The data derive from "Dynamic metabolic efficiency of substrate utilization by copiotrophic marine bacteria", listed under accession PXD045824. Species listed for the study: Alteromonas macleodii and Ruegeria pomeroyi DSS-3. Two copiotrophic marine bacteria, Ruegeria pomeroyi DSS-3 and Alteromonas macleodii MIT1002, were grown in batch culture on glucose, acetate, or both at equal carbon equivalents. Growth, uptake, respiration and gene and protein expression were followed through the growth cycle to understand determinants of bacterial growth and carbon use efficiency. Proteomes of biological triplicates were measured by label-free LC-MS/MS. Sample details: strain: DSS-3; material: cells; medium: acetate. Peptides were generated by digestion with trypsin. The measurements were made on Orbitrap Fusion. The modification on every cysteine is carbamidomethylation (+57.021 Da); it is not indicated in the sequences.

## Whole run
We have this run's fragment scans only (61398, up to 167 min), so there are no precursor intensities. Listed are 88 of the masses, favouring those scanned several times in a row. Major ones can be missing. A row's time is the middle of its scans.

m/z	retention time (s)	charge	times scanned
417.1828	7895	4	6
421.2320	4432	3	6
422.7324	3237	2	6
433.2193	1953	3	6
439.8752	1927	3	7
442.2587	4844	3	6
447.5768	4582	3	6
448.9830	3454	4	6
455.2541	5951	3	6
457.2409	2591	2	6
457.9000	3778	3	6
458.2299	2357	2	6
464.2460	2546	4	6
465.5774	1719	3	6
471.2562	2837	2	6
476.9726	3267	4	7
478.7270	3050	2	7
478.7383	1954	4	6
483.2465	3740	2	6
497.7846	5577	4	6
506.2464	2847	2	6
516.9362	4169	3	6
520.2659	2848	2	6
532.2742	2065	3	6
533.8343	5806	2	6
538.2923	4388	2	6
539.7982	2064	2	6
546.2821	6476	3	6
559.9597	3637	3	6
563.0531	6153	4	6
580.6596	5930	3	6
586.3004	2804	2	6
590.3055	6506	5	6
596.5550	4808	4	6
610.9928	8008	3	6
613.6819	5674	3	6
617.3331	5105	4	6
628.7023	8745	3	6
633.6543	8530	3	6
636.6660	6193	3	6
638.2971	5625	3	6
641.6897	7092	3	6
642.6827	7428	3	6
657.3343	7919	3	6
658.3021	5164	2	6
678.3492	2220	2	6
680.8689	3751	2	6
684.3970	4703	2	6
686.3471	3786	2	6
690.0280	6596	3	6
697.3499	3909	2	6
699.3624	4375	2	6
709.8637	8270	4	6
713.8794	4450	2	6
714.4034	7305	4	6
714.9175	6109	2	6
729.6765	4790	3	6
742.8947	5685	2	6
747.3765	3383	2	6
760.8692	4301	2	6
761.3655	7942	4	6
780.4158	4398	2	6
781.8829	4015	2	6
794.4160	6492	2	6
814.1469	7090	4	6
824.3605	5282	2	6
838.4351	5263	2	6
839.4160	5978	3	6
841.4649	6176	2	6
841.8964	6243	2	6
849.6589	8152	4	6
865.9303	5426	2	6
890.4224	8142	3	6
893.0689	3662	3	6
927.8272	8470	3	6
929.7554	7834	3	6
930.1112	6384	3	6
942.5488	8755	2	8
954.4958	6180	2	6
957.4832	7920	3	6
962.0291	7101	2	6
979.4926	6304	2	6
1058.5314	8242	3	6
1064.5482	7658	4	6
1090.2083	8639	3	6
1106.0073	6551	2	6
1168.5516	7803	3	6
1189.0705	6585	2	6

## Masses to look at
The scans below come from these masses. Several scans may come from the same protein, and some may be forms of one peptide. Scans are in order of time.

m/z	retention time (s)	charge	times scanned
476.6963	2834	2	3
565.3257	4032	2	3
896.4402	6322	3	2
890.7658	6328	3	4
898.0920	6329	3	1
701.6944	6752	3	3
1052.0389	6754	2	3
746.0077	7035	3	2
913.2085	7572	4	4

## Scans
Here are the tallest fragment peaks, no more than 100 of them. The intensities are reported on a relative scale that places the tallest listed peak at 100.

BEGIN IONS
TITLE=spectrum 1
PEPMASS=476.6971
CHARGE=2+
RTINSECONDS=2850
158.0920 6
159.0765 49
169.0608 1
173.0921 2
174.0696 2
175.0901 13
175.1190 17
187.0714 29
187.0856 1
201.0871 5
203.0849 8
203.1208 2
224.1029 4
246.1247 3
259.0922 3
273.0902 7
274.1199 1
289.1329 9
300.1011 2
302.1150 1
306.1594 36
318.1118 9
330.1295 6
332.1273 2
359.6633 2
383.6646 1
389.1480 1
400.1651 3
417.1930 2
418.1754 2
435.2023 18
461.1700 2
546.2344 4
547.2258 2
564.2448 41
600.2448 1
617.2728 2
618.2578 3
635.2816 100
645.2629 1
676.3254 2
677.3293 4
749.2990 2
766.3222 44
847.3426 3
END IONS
Fragment ions:
- 635.2816: y5
- 159.0765: a2
- 766.3222: y6
- 564.2448: y4
- 306.1594: y2
- 187.0714: b2
- 435.2023: y3
- 175.1190: y1
- 175.0901: AM-28 internal
- 318.1118: b3
- 289.1329: y2-17
- 203.0849: AM internal
- 158.0920: y1-17
- 330.1295: AEE internal
- 201.0871: AE internal
- 546.2344: y4-18
- 618.2578: y5-17
- 259.0922: EE internal
- 617.2728: y5-18
- 173.0921: AE-28 internal
- 418.1754: y3-17
- 332.1273: MAE internal
- 461.1700: MAEE internal
- 417.1930: y3-18
- 749.2990: y6-17
- 300.1011: b3-18
- 274.1199: AMA internal
- 169.0608: b2-18
- 389.1480: b4
- 383.6646: y6^2+
Candidates, best first: {"DAMAEEMR": "99%"}
From: Pyruvate dehydrogenase E1 component subunit beta (pdhB, Q5LR88)

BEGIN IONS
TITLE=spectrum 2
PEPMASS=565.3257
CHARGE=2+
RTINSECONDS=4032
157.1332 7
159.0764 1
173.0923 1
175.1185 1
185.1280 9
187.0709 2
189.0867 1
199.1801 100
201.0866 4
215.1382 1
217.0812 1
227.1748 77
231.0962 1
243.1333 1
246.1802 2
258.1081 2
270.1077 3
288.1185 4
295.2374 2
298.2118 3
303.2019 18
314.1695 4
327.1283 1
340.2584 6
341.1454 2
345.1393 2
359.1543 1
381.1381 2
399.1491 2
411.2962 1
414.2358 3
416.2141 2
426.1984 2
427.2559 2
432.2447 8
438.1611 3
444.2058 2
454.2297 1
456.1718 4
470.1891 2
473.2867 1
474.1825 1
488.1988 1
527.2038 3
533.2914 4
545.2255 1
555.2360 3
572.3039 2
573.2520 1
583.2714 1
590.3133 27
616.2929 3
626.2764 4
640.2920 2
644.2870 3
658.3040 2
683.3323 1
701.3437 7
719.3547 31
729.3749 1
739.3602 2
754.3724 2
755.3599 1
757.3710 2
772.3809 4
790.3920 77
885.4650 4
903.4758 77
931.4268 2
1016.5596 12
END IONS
Fragment ions:
- 199.1801: a2
- 227.1748: b2
- 903.4758: y9
- 790.3920: y8
- 719.3547: y7
- 590.3133: y6
- 303.2019: y3
- 1016.5596: y10
- 185.1280: IA internal
- 432.2447: y4
- 157.1332: IA-28 internal
- 701.3437: y7-18
- 340.2584: b3
- 314.1695: IAE internal
- 533.2914: y5
- 885.4650: y9-18
- 772.3809: y8-18
- 288.1185: EGT internal
- 201.0866: AE internal
- 298.2118: LIA internal
- 270.1077: EGT-18 internal
- 414.2358: y4-18
- 572.3039: y6-18
- 246.1802: y2
- 345.1393: GTEG internal
- 187.0709: EG internal
- 258.1081: AEG internal
- 427.2559: LIAE internal
- 359.1543: AEGT internal
- 159.0764: GT internal
- 411.2962: b4
- 231.0962: TE internal
- 173.0923: AE-28 internal
Candidates, best first: {"ILIAEGTEGVK": "99%"}
From: Pyruvate dehydrogenase E1 component subunit beta (pdhB, Q5LR88)

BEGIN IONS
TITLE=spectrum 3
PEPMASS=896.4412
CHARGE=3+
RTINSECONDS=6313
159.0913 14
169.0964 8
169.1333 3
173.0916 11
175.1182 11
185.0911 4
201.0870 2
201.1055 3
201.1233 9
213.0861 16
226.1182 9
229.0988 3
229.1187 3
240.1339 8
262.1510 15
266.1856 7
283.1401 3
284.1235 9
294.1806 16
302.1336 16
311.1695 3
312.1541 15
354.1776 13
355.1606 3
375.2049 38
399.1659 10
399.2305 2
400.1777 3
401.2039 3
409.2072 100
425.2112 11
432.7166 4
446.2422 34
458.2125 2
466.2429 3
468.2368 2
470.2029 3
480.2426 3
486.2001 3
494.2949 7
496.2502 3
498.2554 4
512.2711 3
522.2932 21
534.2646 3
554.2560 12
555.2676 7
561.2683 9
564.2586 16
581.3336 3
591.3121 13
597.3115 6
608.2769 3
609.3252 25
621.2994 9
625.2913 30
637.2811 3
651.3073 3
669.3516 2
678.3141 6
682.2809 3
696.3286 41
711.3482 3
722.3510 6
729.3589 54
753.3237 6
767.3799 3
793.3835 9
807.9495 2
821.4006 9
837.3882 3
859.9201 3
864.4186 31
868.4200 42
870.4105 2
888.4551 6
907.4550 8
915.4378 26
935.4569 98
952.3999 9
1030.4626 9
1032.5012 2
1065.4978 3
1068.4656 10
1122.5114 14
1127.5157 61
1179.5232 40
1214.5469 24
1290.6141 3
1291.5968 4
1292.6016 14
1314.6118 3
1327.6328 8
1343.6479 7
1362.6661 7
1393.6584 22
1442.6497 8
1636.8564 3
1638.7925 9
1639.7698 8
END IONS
Fragment ions:
- 935.4569: b11
- 1127.5157: y10
- 729.3589: y7
- 696.3286: b8
- 375.2049: y3
- 446.2422: y4
- 864.4186: b10
- 625.2913: b7
- 915.4378: y8
- 609.3252: PVDLSP internal
- 1214.5469: y11
- 564.2586: y10^2+
- 213.0861: PD internal
- 312.1541: PVD internal
- 159.0913: imm. W
- 354.1776: b4
- 554.2560: PQGAAE internal
- 425.2112: b5
- 173.0916: AE-28 internal
- 399.1659: PDW internal
- 201.1233: LS internal
- 1638.7925: y15
- 284.1235: PAD internal
- 226.1182: PQ internal
- 1030.4626: y9
- 561.2683: y5
- 793.3835: b9
- 1327.6328: y12
- 169.0964: b2
- 1442.6497: y13
- 907.4550: a11
- 240.1339: APA internal
- 1343.6479: precursor^2+
- 678.3141: b8-18
- 185.0911: AP(ox) internal
- 355.1606: PADA internal
- 201.1055: PM-28 internal
- 486.2001: SPDW internal
- 229.1187: DL internal
- 512.2711: PVDLS internal
- 496.2502: b6
- 682.2809: PDWPAD internal
- 229.0988: PM internal
- 283.1401: PQG internal
- 311.1695: APAA internal
- 711.3482: y7-18
- 470.2029: DWPA internal
- 201.0870: AE internal
Candidates, best first: {"APQGAAEAPAAP(ox)PVDLSPDWPADAPMK with an M+1 precursor": "15%", "APQGAAEAPAAPP(ox)VDLSPDWPADAPMK with an M+1 precursor": "15%"}
From: Pyruvate dehydrogenase E1 component subunit beta (pdhB, Q5LR88), if the peptide is right

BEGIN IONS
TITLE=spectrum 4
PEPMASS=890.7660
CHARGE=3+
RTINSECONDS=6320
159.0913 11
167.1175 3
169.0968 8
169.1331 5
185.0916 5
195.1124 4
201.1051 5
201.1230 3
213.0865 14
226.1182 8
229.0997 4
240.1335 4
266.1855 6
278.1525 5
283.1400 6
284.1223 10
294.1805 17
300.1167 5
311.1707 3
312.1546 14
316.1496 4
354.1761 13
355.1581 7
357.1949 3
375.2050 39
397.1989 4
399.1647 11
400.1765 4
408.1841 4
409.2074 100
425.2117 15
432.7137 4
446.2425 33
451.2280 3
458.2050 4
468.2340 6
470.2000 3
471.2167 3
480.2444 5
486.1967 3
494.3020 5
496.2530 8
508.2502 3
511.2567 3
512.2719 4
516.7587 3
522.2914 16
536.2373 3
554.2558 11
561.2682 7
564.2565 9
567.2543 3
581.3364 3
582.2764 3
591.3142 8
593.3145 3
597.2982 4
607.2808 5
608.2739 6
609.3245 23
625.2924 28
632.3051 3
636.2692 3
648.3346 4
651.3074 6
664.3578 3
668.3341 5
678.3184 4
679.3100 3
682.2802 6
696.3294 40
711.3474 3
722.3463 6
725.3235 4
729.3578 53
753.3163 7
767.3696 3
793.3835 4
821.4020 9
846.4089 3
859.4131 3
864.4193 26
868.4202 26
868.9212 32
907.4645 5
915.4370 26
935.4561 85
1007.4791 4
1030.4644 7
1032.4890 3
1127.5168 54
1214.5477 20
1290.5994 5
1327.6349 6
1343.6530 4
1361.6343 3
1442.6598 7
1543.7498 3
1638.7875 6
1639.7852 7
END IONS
Fragment ions:
- 409.2074: PPVD internal
- 935.4561: b11
- 1127.5168: y10
- 729.3578: y7
- 696.3294: b8
- 375.2050: y3
- 446.2425: y4
- 868.9212: y16^2+ isotope
- 625.2924: b7
- 864.4193: b10
- 868.4202: y16^2+
- 915.4370: y8
- 609.3245: PPVDLS internal
- 1214.5477: y11
- 294.1805: PPV internal
- 522.2914: PPVDL internal
- 425.2117: b5
- 312.1546: PVD internal
- 213.0865: PD internal
- 354.1761: b4
- 159.0913: imm. W
- 554.2558: PQGAAE internal
- 399.1647: PDW internal
- 284.1223: PAD internal
- 564.2565: y10^2+
- 496.2530: b6
- 226.1182: PQ internal
- 169.0968: b2
- 1639.7852: y15 isotope
- 355.1581: PADA internal
- 1442.6598: y13
- 561.2682: y5
- 1030.4644: y9
- 283.1400: PQG internal
- 682.2802: PDWPAD internal
- 1638.7875: y15
- 1327.6349: y12
- 907.4645: a11
- 278.1525: y2
- 185.0916: SP internal
- 300.1167: SPD internal
- 668.3341: a8
- 607.2808: b7-18
- 201.1051: PM-28 internal
- 240.1335: APA internal
- 229.0997: PM internal
- 793.3835: b9
- 678.3184: b8-18
- 195.1124: PP internal
- 1343.6530: b15
- 512.2719: PVDLS internal
- 408.1841: b5-17
- 597.2982: a7
- 316.1496: DLS internal
- 201.1230: LS internal
- 311.1707: APAA internal
- 632.3051: y6
- 567.2543: PDWPA internal
- 711.3474: y7-18
- 486.1967: SPDW internal
- 846.4089: b10-18
- 470.2000: DWPA internal
- 859.4131: y16-18^2+
- 357.1949: y3-18
- 167.1175: PP-28 internal
Candidates, best first: {"APQGAAEAPAAPPVDLSPDWPADAPMK": "98%"}
From: Pyruvate dehydrogenase E1 component subunit beta (pdhB, Q5LR88)

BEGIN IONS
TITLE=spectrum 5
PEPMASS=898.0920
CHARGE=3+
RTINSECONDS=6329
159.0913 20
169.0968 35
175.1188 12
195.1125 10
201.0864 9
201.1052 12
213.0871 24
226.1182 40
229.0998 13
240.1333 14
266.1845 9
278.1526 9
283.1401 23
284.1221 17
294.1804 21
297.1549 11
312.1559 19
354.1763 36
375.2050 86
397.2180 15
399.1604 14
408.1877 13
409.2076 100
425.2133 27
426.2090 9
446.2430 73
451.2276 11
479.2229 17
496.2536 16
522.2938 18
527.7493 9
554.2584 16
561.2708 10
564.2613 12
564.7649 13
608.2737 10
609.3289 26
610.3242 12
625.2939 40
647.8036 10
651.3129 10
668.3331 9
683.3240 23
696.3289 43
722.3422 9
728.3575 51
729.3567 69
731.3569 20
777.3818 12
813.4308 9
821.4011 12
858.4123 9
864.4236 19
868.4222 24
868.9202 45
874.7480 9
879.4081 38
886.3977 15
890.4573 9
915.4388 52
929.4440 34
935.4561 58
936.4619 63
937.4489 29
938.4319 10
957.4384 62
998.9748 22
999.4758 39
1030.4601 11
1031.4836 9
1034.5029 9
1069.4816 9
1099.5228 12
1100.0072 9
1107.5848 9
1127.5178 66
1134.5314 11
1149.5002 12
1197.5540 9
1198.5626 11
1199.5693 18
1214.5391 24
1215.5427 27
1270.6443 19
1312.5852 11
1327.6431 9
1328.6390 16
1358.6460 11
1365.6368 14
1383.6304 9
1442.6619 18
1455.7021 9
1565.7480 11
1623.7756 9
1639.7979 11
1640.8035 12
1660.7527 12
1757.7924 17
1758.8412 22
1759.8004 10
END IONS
Relative to scan 4, this peptide measures about 21.98 Da heavier. The peaks in common include that scan's y5, y7, y8, y9, y10, y10^2+, y11 and y12. Moved by the same mass, divided by the ion's charge: scan 4's b15 to 1365.6368, y15 to 1660.7527, y16^2+ to 879.4081.
Fragment ions:
- 375.2050: y3
- 446.2430: y4
- 729.3567: y7
- 1127.5178: y10
- 936.4619: b11 isotope
- 935.4561: b11
- 915.4388: y8
- 696.3289: b8
- 226.1182: PQ internal
- 625.2939: b7
- 999.4758: y19^2+ isotope
- 879.4081: y16^2+
- 354.1763: b4
- 169.0968: b2
- 1215.5427: y11 isotope
- 425.2133: b5
- 213.0871: PD internal
- 1214.5391: y11
- 283.1401: PQG internal
- 998.9748: y19^2+
- 294.1804: PPV internal
- 159.0913: imm. W
- 864.4236: b10
- 1757.7924: y16
- 284.1221: PAD internal
- 479.2229: b6-17
- 554.2584: PQGAAE internal
- 496.2536: b6
- 397.2180: a5
- 240.1333: APA internal
- 1365.6368: b15
- 229.0998: PM internal
- 564.7649: y10^2+ isotope
- 408.1877: b5-17
- 201.1052: PM-28 internal
- 1660.7527: y15
- 564.2613: y10^2+
- 1565.7480: b17
- 1198.5626: y24^2+
- 1030.4601: y9
- 1134.5314: y22^2+
- 297.1549: b3
- 1759.8004: b19-18
- 561.2708: y5
- 608.2737: b7-17
- 195.1125: PP internal
- 668.3331: a8
- 1327.6431: y12
- 278.1526: y2
- 1034.5029: y20^2+
- 201.0864: AE internal
Candidates, best first: {"APQGAAEAPAAPPVDLSPDWPADAPMK, carrying a sodium ion in place of a proton (+21.982 Da) at an undetermined site": "90%"}
From: Pyruvate dehydrogenase E1 component subunit beta (pdhB, Q5LR88)

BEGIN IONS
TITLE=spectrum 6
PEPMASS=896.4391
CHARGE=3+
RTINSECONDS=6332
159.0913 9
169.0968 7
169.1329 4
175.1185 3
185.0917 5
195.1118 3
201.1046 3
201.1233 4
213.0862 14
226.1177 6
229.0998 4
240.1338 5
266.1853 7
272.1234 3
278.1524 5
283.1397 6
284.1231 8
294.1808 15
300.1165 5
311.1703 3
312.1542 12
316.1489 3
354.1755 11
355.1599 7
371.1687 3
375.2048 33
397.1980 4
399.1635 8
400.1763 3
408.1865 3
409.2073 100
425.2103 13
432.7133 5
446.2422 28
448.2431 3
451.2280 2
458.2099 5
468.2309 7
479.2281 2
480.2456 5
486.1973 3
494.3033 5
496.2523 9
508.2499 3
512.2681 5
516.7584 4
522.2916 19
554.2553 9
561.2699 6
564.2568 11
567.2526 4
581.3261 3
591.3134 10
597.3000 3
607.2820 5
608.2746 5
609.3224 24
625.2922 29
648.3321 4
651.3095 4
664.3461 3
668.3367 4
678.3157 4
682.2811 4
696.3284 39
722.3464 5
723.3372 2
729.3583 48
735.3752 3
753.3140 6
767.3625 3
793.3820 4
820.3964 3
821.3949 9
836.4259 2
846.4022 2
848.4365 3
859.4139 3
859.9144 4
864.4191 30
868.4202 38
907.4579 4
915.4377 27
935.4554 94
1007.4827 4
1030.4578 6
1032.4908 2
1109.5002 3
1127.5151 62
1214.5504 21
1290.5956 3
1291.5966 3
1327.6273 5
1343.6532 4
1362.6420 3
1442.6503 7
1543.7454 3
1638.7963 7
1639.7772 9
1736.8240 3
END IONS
Fragment ions:
- 935.4554: b11
- 1127.5151: y10
- 729.3583: y7
- 696.3284: b8
- 375.2048: y3
- 864.4191: b10
- 625.2922: b7
- 446.2422: y4
- 915.4377: y8
- 1214.5504: y11
- 213.0862: PD internal
- 425.2103: b5
- 354.1755: b4
- 564.2568: y10^2+
- 496.2523: b6
- 554.2553: PQGAAE internal
- 159.0913: imm. W
- 1639.7772: b18-17
- 399.1635: PDW internal
- 284.1231: PAD internal
- 1638.7963: b18-18
- 169.0968: b2
- 1442.6503: y13
- 355.1599: PADA internal
- 561.2699: y5
- 226.1177: PQ internal
- 1030.4578: y9
- 283.1397: PQG internal
- 1327.6273: y12
- 240.1338: APA internal
- 278.1524: y2
- 300.1165: SPD internal
- 607.2820: b7-18
- 185.0917: SP internal
- 907.4579: a11
- 229.0998: PM internal
- 678.3157: b8-18
- 682.2811: PDWPAD internal
- 201.1233: LS internal
- 668.3367: a8
- 793.3820: b9
- 567.2526: PDWPA internal
- 201.1046: PM-28 internal
- 408.1865: b5-17
- 486.1973: SPDW internal
- 311.1703: APAA internal
- 597.3000: a7
- 272.1234: AAE internal
- 1109.5002: y10-18
- 316.1489: DLS internal
- 479.2281: b6-17
- 836.4259: a10
- 846.4022: b10-18
Candidates, best first: {"APQGAAEAPAAPP(ox)VDLSPDWPADAPMK with an M+1 precursor": "60%", "APQGAAEAPAAP(ox)PVDLSPDWPADAPMK with an M+1 precursor": "25%"}
From: Pyruvate dehydrogenase E1 component subunit beta (pdhB, Q5LR88)

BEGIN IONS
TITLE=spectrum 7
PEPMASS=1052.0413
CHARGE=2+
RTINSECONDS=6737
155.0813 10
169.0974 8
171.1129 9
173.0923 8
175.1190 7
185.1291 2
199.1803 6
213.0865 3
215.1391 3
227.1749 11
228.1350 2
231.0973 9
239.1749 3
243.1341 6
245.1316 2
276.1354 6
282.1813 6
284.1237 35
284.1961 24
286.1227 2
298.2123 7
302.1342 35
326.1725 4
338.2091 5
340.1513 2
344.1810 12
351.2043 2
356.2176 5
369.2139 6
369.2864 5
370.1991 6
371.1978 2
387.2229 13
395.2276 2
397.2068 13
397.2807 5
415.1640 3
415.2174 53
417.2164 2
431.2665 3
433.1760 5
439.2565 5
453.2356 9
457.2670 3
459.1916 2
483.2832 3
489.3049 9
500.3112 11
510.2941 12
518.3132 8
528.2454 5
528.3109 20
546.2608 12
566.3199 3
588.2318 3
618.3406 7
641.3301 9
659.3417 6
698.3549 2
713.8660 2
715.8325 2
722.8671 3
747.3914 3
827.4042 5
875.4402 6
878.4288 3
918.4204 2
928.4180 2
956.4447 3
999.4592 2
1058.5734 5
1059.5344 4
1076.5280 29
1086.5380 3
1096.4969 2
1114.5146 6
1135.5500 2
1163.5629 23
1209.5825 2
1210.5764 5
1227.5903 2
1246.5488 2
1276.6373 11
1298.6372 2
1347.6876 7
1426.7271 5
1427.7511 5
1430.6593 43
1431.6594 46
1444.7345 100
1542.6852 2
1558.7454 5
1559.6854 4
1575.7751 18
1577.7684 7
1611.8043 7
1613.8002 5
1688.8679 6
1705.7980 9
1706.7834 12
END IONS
Fragment ions:
- 1444.7345: y14
- 415.2174: b4
- 302.1342: b3
- 284.1237: b3-18
- 1076.5280: y10
- 1163.5629: y11
- 528.3109: b5
- 1575.7751: y15
- 387.2229: a4
- 397.2068: b4-18
- 510.2941: b5-18
- 344.1810: TEI internal
- 500.3112: a5
- 227.1749: IL internal
- 1276.6373: y12
- 155.0813: b2-18
- 641.3301: b6-18
- 231.0973: TE internal
- 489.3049: y5
- 173.0923: b2
- 169.0974: PA internal
- 618.3406: y6
- 1347.6876: y13
- 1688.8679: y16
- 243.1341: EI internal
- 199.1803: IL-28 internal
- 282.1813: PAL internal
- 659.3417: b6
- 369.2139: PALS internal
- 1426.7271: y14-18
- 338.2091: EIL-18 internal
- 1558.7454: y15-17
- 356.2176: EIL internal
- 326.1725: TEI-18 internal
- 215.1391: TL internal
- 722.8671: y14^2+
- 878.4288: y8
- 213.0865: TE-18 internal
- 588.2318: PTMEE internal
- 457.2670: TEIL internal
- 747.3914: y7
- 245.1316: LM internal
- 713.8660: y14-18^2+
- 459.1916: PTME internal
- 185.1291: AL internal
Candidates, best first: {"ATEILMPALSPTMEEGTLAK": "99%"}
From: Pyruvate dehydrogenase E1 component subunit beta (pdhB, Q5LR88)
Another precursor seems to contribute: VALIFQPAEEEGGGADIMVR (2+, m/z 1051.53): b2 171.1129, y1 175.1190, b3 284.1961, b4 397.2807, y4 518.3132, y9 875.4402, y14 1430.6593

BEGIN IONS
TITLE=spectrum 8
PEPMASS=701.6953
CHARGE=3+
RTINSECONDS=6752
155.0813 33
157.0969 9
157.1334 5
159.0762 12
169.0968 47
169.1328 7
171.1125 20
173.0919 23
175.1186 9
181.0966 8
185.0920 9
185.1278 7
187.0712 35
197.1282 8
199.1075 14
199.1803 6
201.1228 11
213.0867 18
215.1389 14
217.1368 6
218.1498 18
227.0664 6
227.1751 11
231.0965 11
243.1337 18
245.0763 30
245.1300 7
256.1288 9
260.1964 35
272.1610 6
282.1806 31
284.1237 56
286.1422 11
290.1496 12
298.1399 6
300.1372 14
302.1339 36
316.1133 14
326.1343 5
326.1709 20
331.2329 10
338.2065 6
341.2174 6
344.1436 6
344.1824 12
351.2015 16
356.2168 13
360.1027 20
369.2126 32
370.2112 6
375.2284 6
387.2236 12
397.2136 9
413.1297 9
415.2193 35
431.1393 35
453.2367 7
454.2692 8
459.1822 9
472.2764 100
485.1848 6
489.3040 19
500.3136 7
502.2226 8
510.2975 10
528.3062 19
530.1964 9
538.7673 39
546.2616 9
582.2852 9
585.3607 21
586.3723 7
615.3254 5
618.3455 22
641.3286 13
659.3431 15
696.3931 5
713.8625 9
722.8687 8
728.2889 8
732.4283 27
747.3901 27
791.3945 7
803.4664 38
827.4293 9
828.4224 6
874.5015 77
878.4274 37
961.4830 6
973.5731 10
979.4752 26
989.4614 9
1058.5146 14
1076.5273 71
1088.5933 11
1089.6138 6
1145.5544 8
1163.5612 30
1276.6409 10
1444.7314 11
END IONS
Same neutral mass as scan 7, in a different charge state and at about the same time. Recurring here: scan 7's y6, y7, y8, y10, y11, y12, y14 and y14^2+.
Fragment ions:
- 472.2764: y5-17
- 1076.5273: y10
- 284.1237: b3-18
- 169.0968: PA internal
- 538.7673: y10^2+
- 878.4274: y8
- 302.1339: b3
- 187.0712: EG internal
- 415.2193: b4
- 155.0813: b2-18
- 369.2126: PALS internal
- 282.1806: PAL internal
- 1163.5612: y11
- 747.3901: y7
- 979.4752: y9
- 173.0919: b2
- 618.3455: y6
- 326.1709: TEI-18 internal
- 171.1125: PT-28 internal
- 489.3040: y5
- 528.3062: b5
- 218.1498: y2
- 213.0867: TE-18 internal
- 243.1337: EI internal
- 659.3431: b6
- 215.1389: TL internal
- 199.1075: PT internal
- 1058.5146: y10-18
- 316.1133: EEG internal
- 300.1372: MPA internal
- 641.3286: b6-18
- 356.2168: EIL internal
- 344.1824: TEI internal
- 387.2236: a4
- 159.0762: GT internal
- 1444.7314: y14
- 231.0965: TE internal
- 227.1751: IL internal
- 201.1228: y2-17
- 510.2975: b5-18
- 331.2329: y3
- 1276.6409: y12
- 827.4293: b8
- 713.8625: y14-18^2+
- 582.2852: y11^2+
- 157.0969: SP-28 internal
- 185.0920: SP internal
- 181.0966: PT-18 internal
- 197.1282: TL-18 internal
- 722.8687: y14^2+
- 1145.5544: y11-18
- 245.1300: LM internal
- 185.1278: AL internal
- 338.2065: EIL-18 internal
- 199.1803: IL-28 internal
- 217.1368: LM-28 internal
- 272.1610: ALS internal
- 157.1334: AL-28 internal
Candidates, best first: {"ATEILMPALSPTMEEGTLAK": "99%"}
From: Pyruvate dehydrogenase E1 component subunit beta (pdhB, Q5LR88)

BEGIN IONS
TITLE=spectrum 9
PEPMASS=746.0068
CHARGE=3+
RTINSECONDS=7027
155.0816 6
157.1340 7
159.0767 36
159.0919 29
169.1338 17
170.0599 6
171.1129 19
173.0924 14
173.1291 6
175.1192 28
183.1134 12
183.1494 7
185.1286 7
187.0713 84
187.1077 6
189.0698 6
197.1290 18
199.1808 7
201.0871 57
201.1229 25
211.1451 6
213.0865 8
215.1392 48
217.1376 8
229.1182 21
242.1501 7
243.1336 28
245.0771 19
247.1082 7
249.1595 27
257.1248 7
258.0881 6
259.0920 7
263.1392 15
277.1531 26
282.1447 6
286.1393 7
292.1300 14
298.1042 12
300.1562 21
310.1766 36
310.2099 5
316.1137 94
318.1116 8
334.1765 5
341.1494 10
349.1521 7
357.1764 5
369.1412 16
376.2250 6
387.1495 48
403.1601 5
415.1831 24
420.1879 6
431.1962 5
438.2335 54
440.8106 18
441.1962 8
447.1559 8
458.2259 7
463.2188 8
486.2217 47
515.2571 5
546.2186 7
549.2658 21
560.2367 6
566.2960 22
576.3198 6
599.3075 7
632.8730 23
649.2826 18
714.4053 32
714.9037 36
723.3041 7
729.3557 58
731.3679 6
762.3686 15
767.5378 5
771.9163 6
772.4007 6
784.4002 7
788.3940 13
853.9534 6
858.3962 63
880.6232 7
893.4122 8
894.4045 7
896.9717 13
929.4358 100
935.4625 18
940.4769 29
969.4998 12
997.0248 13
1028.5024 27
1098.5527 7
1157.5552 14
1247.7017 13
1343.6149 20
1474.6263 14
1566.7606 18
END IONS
Fragment ions:
- 929.4358: y8
- 316.1137: b3
- 187.0713: b2
- 858.3962: y7
- 729.3557: y6
- 201.0871: EA internal
- 438.2335: y4
- 387.1495: b4
- 486.2217: b5
- 159.0767: a2
- 310.1766: y2
- 1028.5024: y9
- 249.1595: YL-28 internal
- 277.1531: YL internal
- 201.1229: EV-28 internal
- 415.1831: DEAV internal
- 566.2960: y5
- 300.1562: EAV internal
- 549.2658: y5-17
- 229.1182: EV internal
- 1343.6149: y12
- 171.1129: AV internal
- 245.0771: DE internal
- 649.2826: b6
- 369.1412: b4-18
- 263.1392: VY internal
- 762.3686: b7
- 292.1300: YQ internal
- 173.0924: EA-28 internal
- 1157.5552: y10
- 298.1042: b3-18
- 463.2188: EAVY internal
- 447.1559: MGEE internal
- 893.4122: b8
- 318.1116: MGE internal
- 259.0920: EE internal
- 257.1248: QGA internal
- 349.1521: YQG internal
- 458.2259: a5
- 420.1879: YQGA internal
- 189.0698: MG internal
- 376.2250: VYL internal
- 282.1447: EAV-18 internal
- 334.1765: AVY internal
- 431.1962: LMGE internal
Candidates, best first: {"ADEAVYLMGEEVAEYQGAYK": "99%"}
From: Pyruvate dehydrogenase E1 component subunit beta (pdhB, Q5LR88)

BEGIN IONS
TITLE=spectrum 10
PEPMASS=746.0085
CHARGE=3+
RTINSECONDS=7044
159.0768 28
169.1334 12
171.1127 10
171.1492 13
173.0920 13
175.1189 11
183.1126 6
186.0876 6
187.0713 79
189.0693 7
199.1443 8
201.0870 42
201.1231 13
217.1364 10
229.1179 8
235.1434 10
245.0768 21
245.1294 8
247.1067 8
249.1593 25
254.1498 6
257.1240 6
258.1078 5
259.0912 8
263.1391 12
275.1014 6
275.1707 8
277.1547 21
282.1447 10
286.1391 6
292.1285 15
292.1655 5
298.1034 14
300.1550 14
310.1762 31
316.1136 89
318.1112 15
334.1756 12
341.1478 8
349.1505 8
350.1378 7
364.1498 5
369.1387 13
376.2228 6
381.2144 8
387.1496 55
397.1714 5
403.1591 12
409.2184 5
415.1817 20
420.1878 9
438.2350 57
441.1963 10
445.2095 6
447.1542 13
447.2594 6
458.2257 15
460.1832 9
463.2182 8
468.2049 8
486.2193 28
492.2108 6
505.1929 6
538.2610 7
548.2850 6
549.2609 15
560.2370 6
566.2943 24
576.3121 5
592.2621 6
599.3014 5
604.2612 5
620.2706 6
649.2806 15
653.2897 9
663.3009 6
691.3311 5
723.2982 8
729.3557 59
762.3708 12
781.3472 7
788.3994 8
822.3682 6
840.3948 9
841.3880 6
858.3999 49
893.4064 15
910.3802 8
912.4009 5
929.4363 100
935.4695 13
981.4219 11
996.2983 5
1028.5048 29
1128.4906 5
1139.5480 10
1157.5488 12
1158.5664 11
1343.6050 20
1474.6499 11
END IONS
Same precursor as scan 9 and at about the same time. The peaks in common include scan 9's y4, y5, y6, y7, y8, y9, y10 and y12.
Fragment ions:
- 929.4363: y8
- 316.1136: b3
- 187.0713: b2
- 729.3557: y6
- 438.2350: y4
- 387.1496: b4
- 858.3999: y7
- 201.0870: EA internal
- 310.1762: y2
- 1028.5048: y9
- 159.0768: a2
- 486.2193: b5
- 249.1593: YL-28 internal
- 566.2943: y5
- 245.0768: DE internal
- 277.1547: YL internal
- 415.1817: DEAV internal
- 1343.6050: y12
- 318.1112: MGE internal
- 458.2257: a5
- 292.1285: YQ internal
- 649.2806: b6
- 549.2609: y5-17
- 893.4064: b8
- 300.1550: EAV internal
- 298.1034: b3-18
- 173.0920: EA-28 internal
- 369.1387: b4-18
- 447.1542: MGEE internal
- 201.1231: EV-28 internal
- 263.1391: VY internal
- 334.1756: AVY internal
- 762.3708: b7
- 1157.5488: y10
- 1474.6499: y13
- 217.1364: LM-28 internal
- 171.1127: AV internal
- 282.1447: EAV-18 internal
- 235.1434: VY-28 internal
- 840.3948: y7-18
- 420.1878: YQGA internal
- 245.1294: LM internal
- 259.0912: EE internal
- 381.2144: y3
- 463.2182: EAVY internal
- 468.2049: b5-18
- 229.1179: EV internal
- 349.1505: YQG internal
- 189.0693: MG internal
- 447.2594: AVYL internal
- 376.2228: VYL internal
- 492.2108: AEYQ internal
- 257.1240: QGA internal
- 186.0876: QG internal
- 663.3009: y12-18^2+
- 292.1655: y2-18
- 364.1498: AEY internal
Candidates, best first: {"ADEAVYLMGEEVAEYQGAYK": "99%"}
From: Pyruvate dehydrogenase E1 component subunit beta (pdhB, Q5LR88)

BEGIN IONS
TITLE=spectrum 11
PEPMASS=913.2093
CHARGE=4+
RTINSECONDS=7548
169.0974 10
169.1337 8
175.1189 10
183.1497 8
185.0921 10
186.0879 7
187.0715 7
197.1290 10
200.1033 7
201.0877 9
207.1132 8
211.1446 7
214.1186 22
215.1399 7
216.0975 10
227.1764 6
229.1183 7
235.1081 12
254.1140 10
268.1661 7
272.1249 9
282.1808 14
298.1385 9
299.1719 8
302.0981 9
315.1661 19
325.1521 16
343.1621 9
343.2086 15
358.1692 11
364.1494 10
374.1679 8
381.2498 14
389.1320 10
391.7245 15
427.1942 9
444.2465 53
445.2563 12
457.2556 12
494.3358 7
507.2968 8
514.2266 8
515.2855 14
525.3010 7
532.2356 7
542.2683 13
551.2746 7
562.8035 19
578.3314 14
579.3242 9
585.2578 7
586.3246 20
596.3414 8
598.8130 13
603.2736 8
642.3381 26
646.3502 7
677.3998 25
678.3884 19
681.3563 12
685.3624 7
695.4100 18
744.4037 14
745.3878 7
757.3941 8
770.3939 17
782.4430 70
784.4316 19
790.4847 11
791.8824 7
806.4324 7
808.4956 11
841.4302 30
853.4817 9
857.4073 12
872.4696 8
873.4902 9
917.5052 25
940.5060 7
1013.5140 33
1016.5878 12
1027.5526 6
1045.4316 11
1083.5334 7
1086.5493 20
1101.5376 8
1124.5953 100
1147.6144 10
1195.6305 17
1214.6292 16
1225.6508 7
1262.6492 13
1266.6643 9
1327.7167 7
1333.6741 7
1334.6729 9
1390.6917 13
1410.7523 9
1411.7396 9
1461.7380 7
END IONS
Fragment ions:
- 1124.5953: y12
- 782.4430: y8
- 444.2465: y4
- 1013.5140: y23^2+
- 677.3998: b7-18
- 214.1186: b2
- 586.3246: y6
- 562.8035: y12^2+
- 315.1661: b3
- 678.3884: b7-17
- 695.4100: b7
- 1195.6305: y13
- 391.7245: y8^2+
- 578.3314: b6-18
- 282.1808: PIA internal
- 515.2855: y5
- 381.2498: PIAV internal
- 808.4956: b8
- 790.4847: b8-18
- 185.0921: PS internal
- 254.1140: PSS-18 internal
- 197.1290: PV internal
- 169.0974: AP internal
- 389.1320: DGES internal
- 216.0975: NT internal
- 853.4817: y9
- 1266.6643: y14
- 343.1621: APSS internal
- 298.1385: b3-17
- 579.3242: b6-17
- 302.0981: EDG internal
- 1334.6729: b13-17
- 201.0877: AE internal
- 272.1249: PSS internal
- 183.1497: PI-28 internal
- 596.3414: b6
- 169.1337: PV-28 internal
- 507.2968: b5-18
- 200.1033: GAA internal
- 211.1446: PI internal
- 940.5060: y10
- 268.1661: APV internal
- 525.3010: b5
- 494.3358: PIAVL internal
- 187.0715: GE internal
- 229.1183: DI internal
- 1027.5526: y11
- 227.1764: LL internal
Candidates, best first: {"VNTPIAVLLEDGESADDIASASSGAAAPSSAPVAAPAEK": "90%"}
From: Pyruvate dehydrogenase E1 component subunit beta (pdhB, Q5LR88)
Another precursor seems to contribute: AGIDKAEVSETILGQVLTAAQGQNPAR (3+, m/z 913.15): y1 175.1189, y3 343.2086, y4 457.2556, y7 770.3939, y8 841.4302, b11 1101.5376, b12 1214.6292, b13 1327.7167, y14 1410.7523

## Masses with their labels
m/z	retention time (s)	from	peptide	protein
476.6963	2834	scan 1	DAMAEEMR	pdhB
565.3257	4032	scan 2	ILIAEGTEGVK	pdhB
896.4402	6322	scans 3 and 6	APQGAAEAPAAPP(ox)VDLSPDWPADAPMK with an M+1 precursor (site uncertain)	pdhB
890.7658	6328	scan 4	APQGAAEAPAAPPVDLSPDWPADAPMK	pdhB
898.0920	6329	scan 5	APQGAAEAPAAPPVDLSPDWPADAPMK and a sodium ion in place of a proton (+21.982 Da), position not fixed by the fragments	pdhB
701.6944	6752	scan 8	ATEILMPALSPTMEEGTLAK	pdhB
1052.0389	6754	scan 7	ATEILMPALSPTMEEGTLAK	pdhB
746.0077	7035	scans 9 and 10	ADEAVYLMGEEVAEYQGAYK	pdhB
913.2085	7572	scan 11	VNTPIAVLLEDGESADDIASASSGAAAPSSAPVAAPAEK	pdhB

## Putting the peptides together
- Scans 1, 2, 4, 5, 6, 7, 8, 9, 10 and 11: 6 peptides of Pyruvate dehydrogenase E1 component subunit beta (pdhB, Q5LR88). These scans cover residues 2-21, 59-135 and 145-172 of its 459 residues. Scan 3 may belong here too.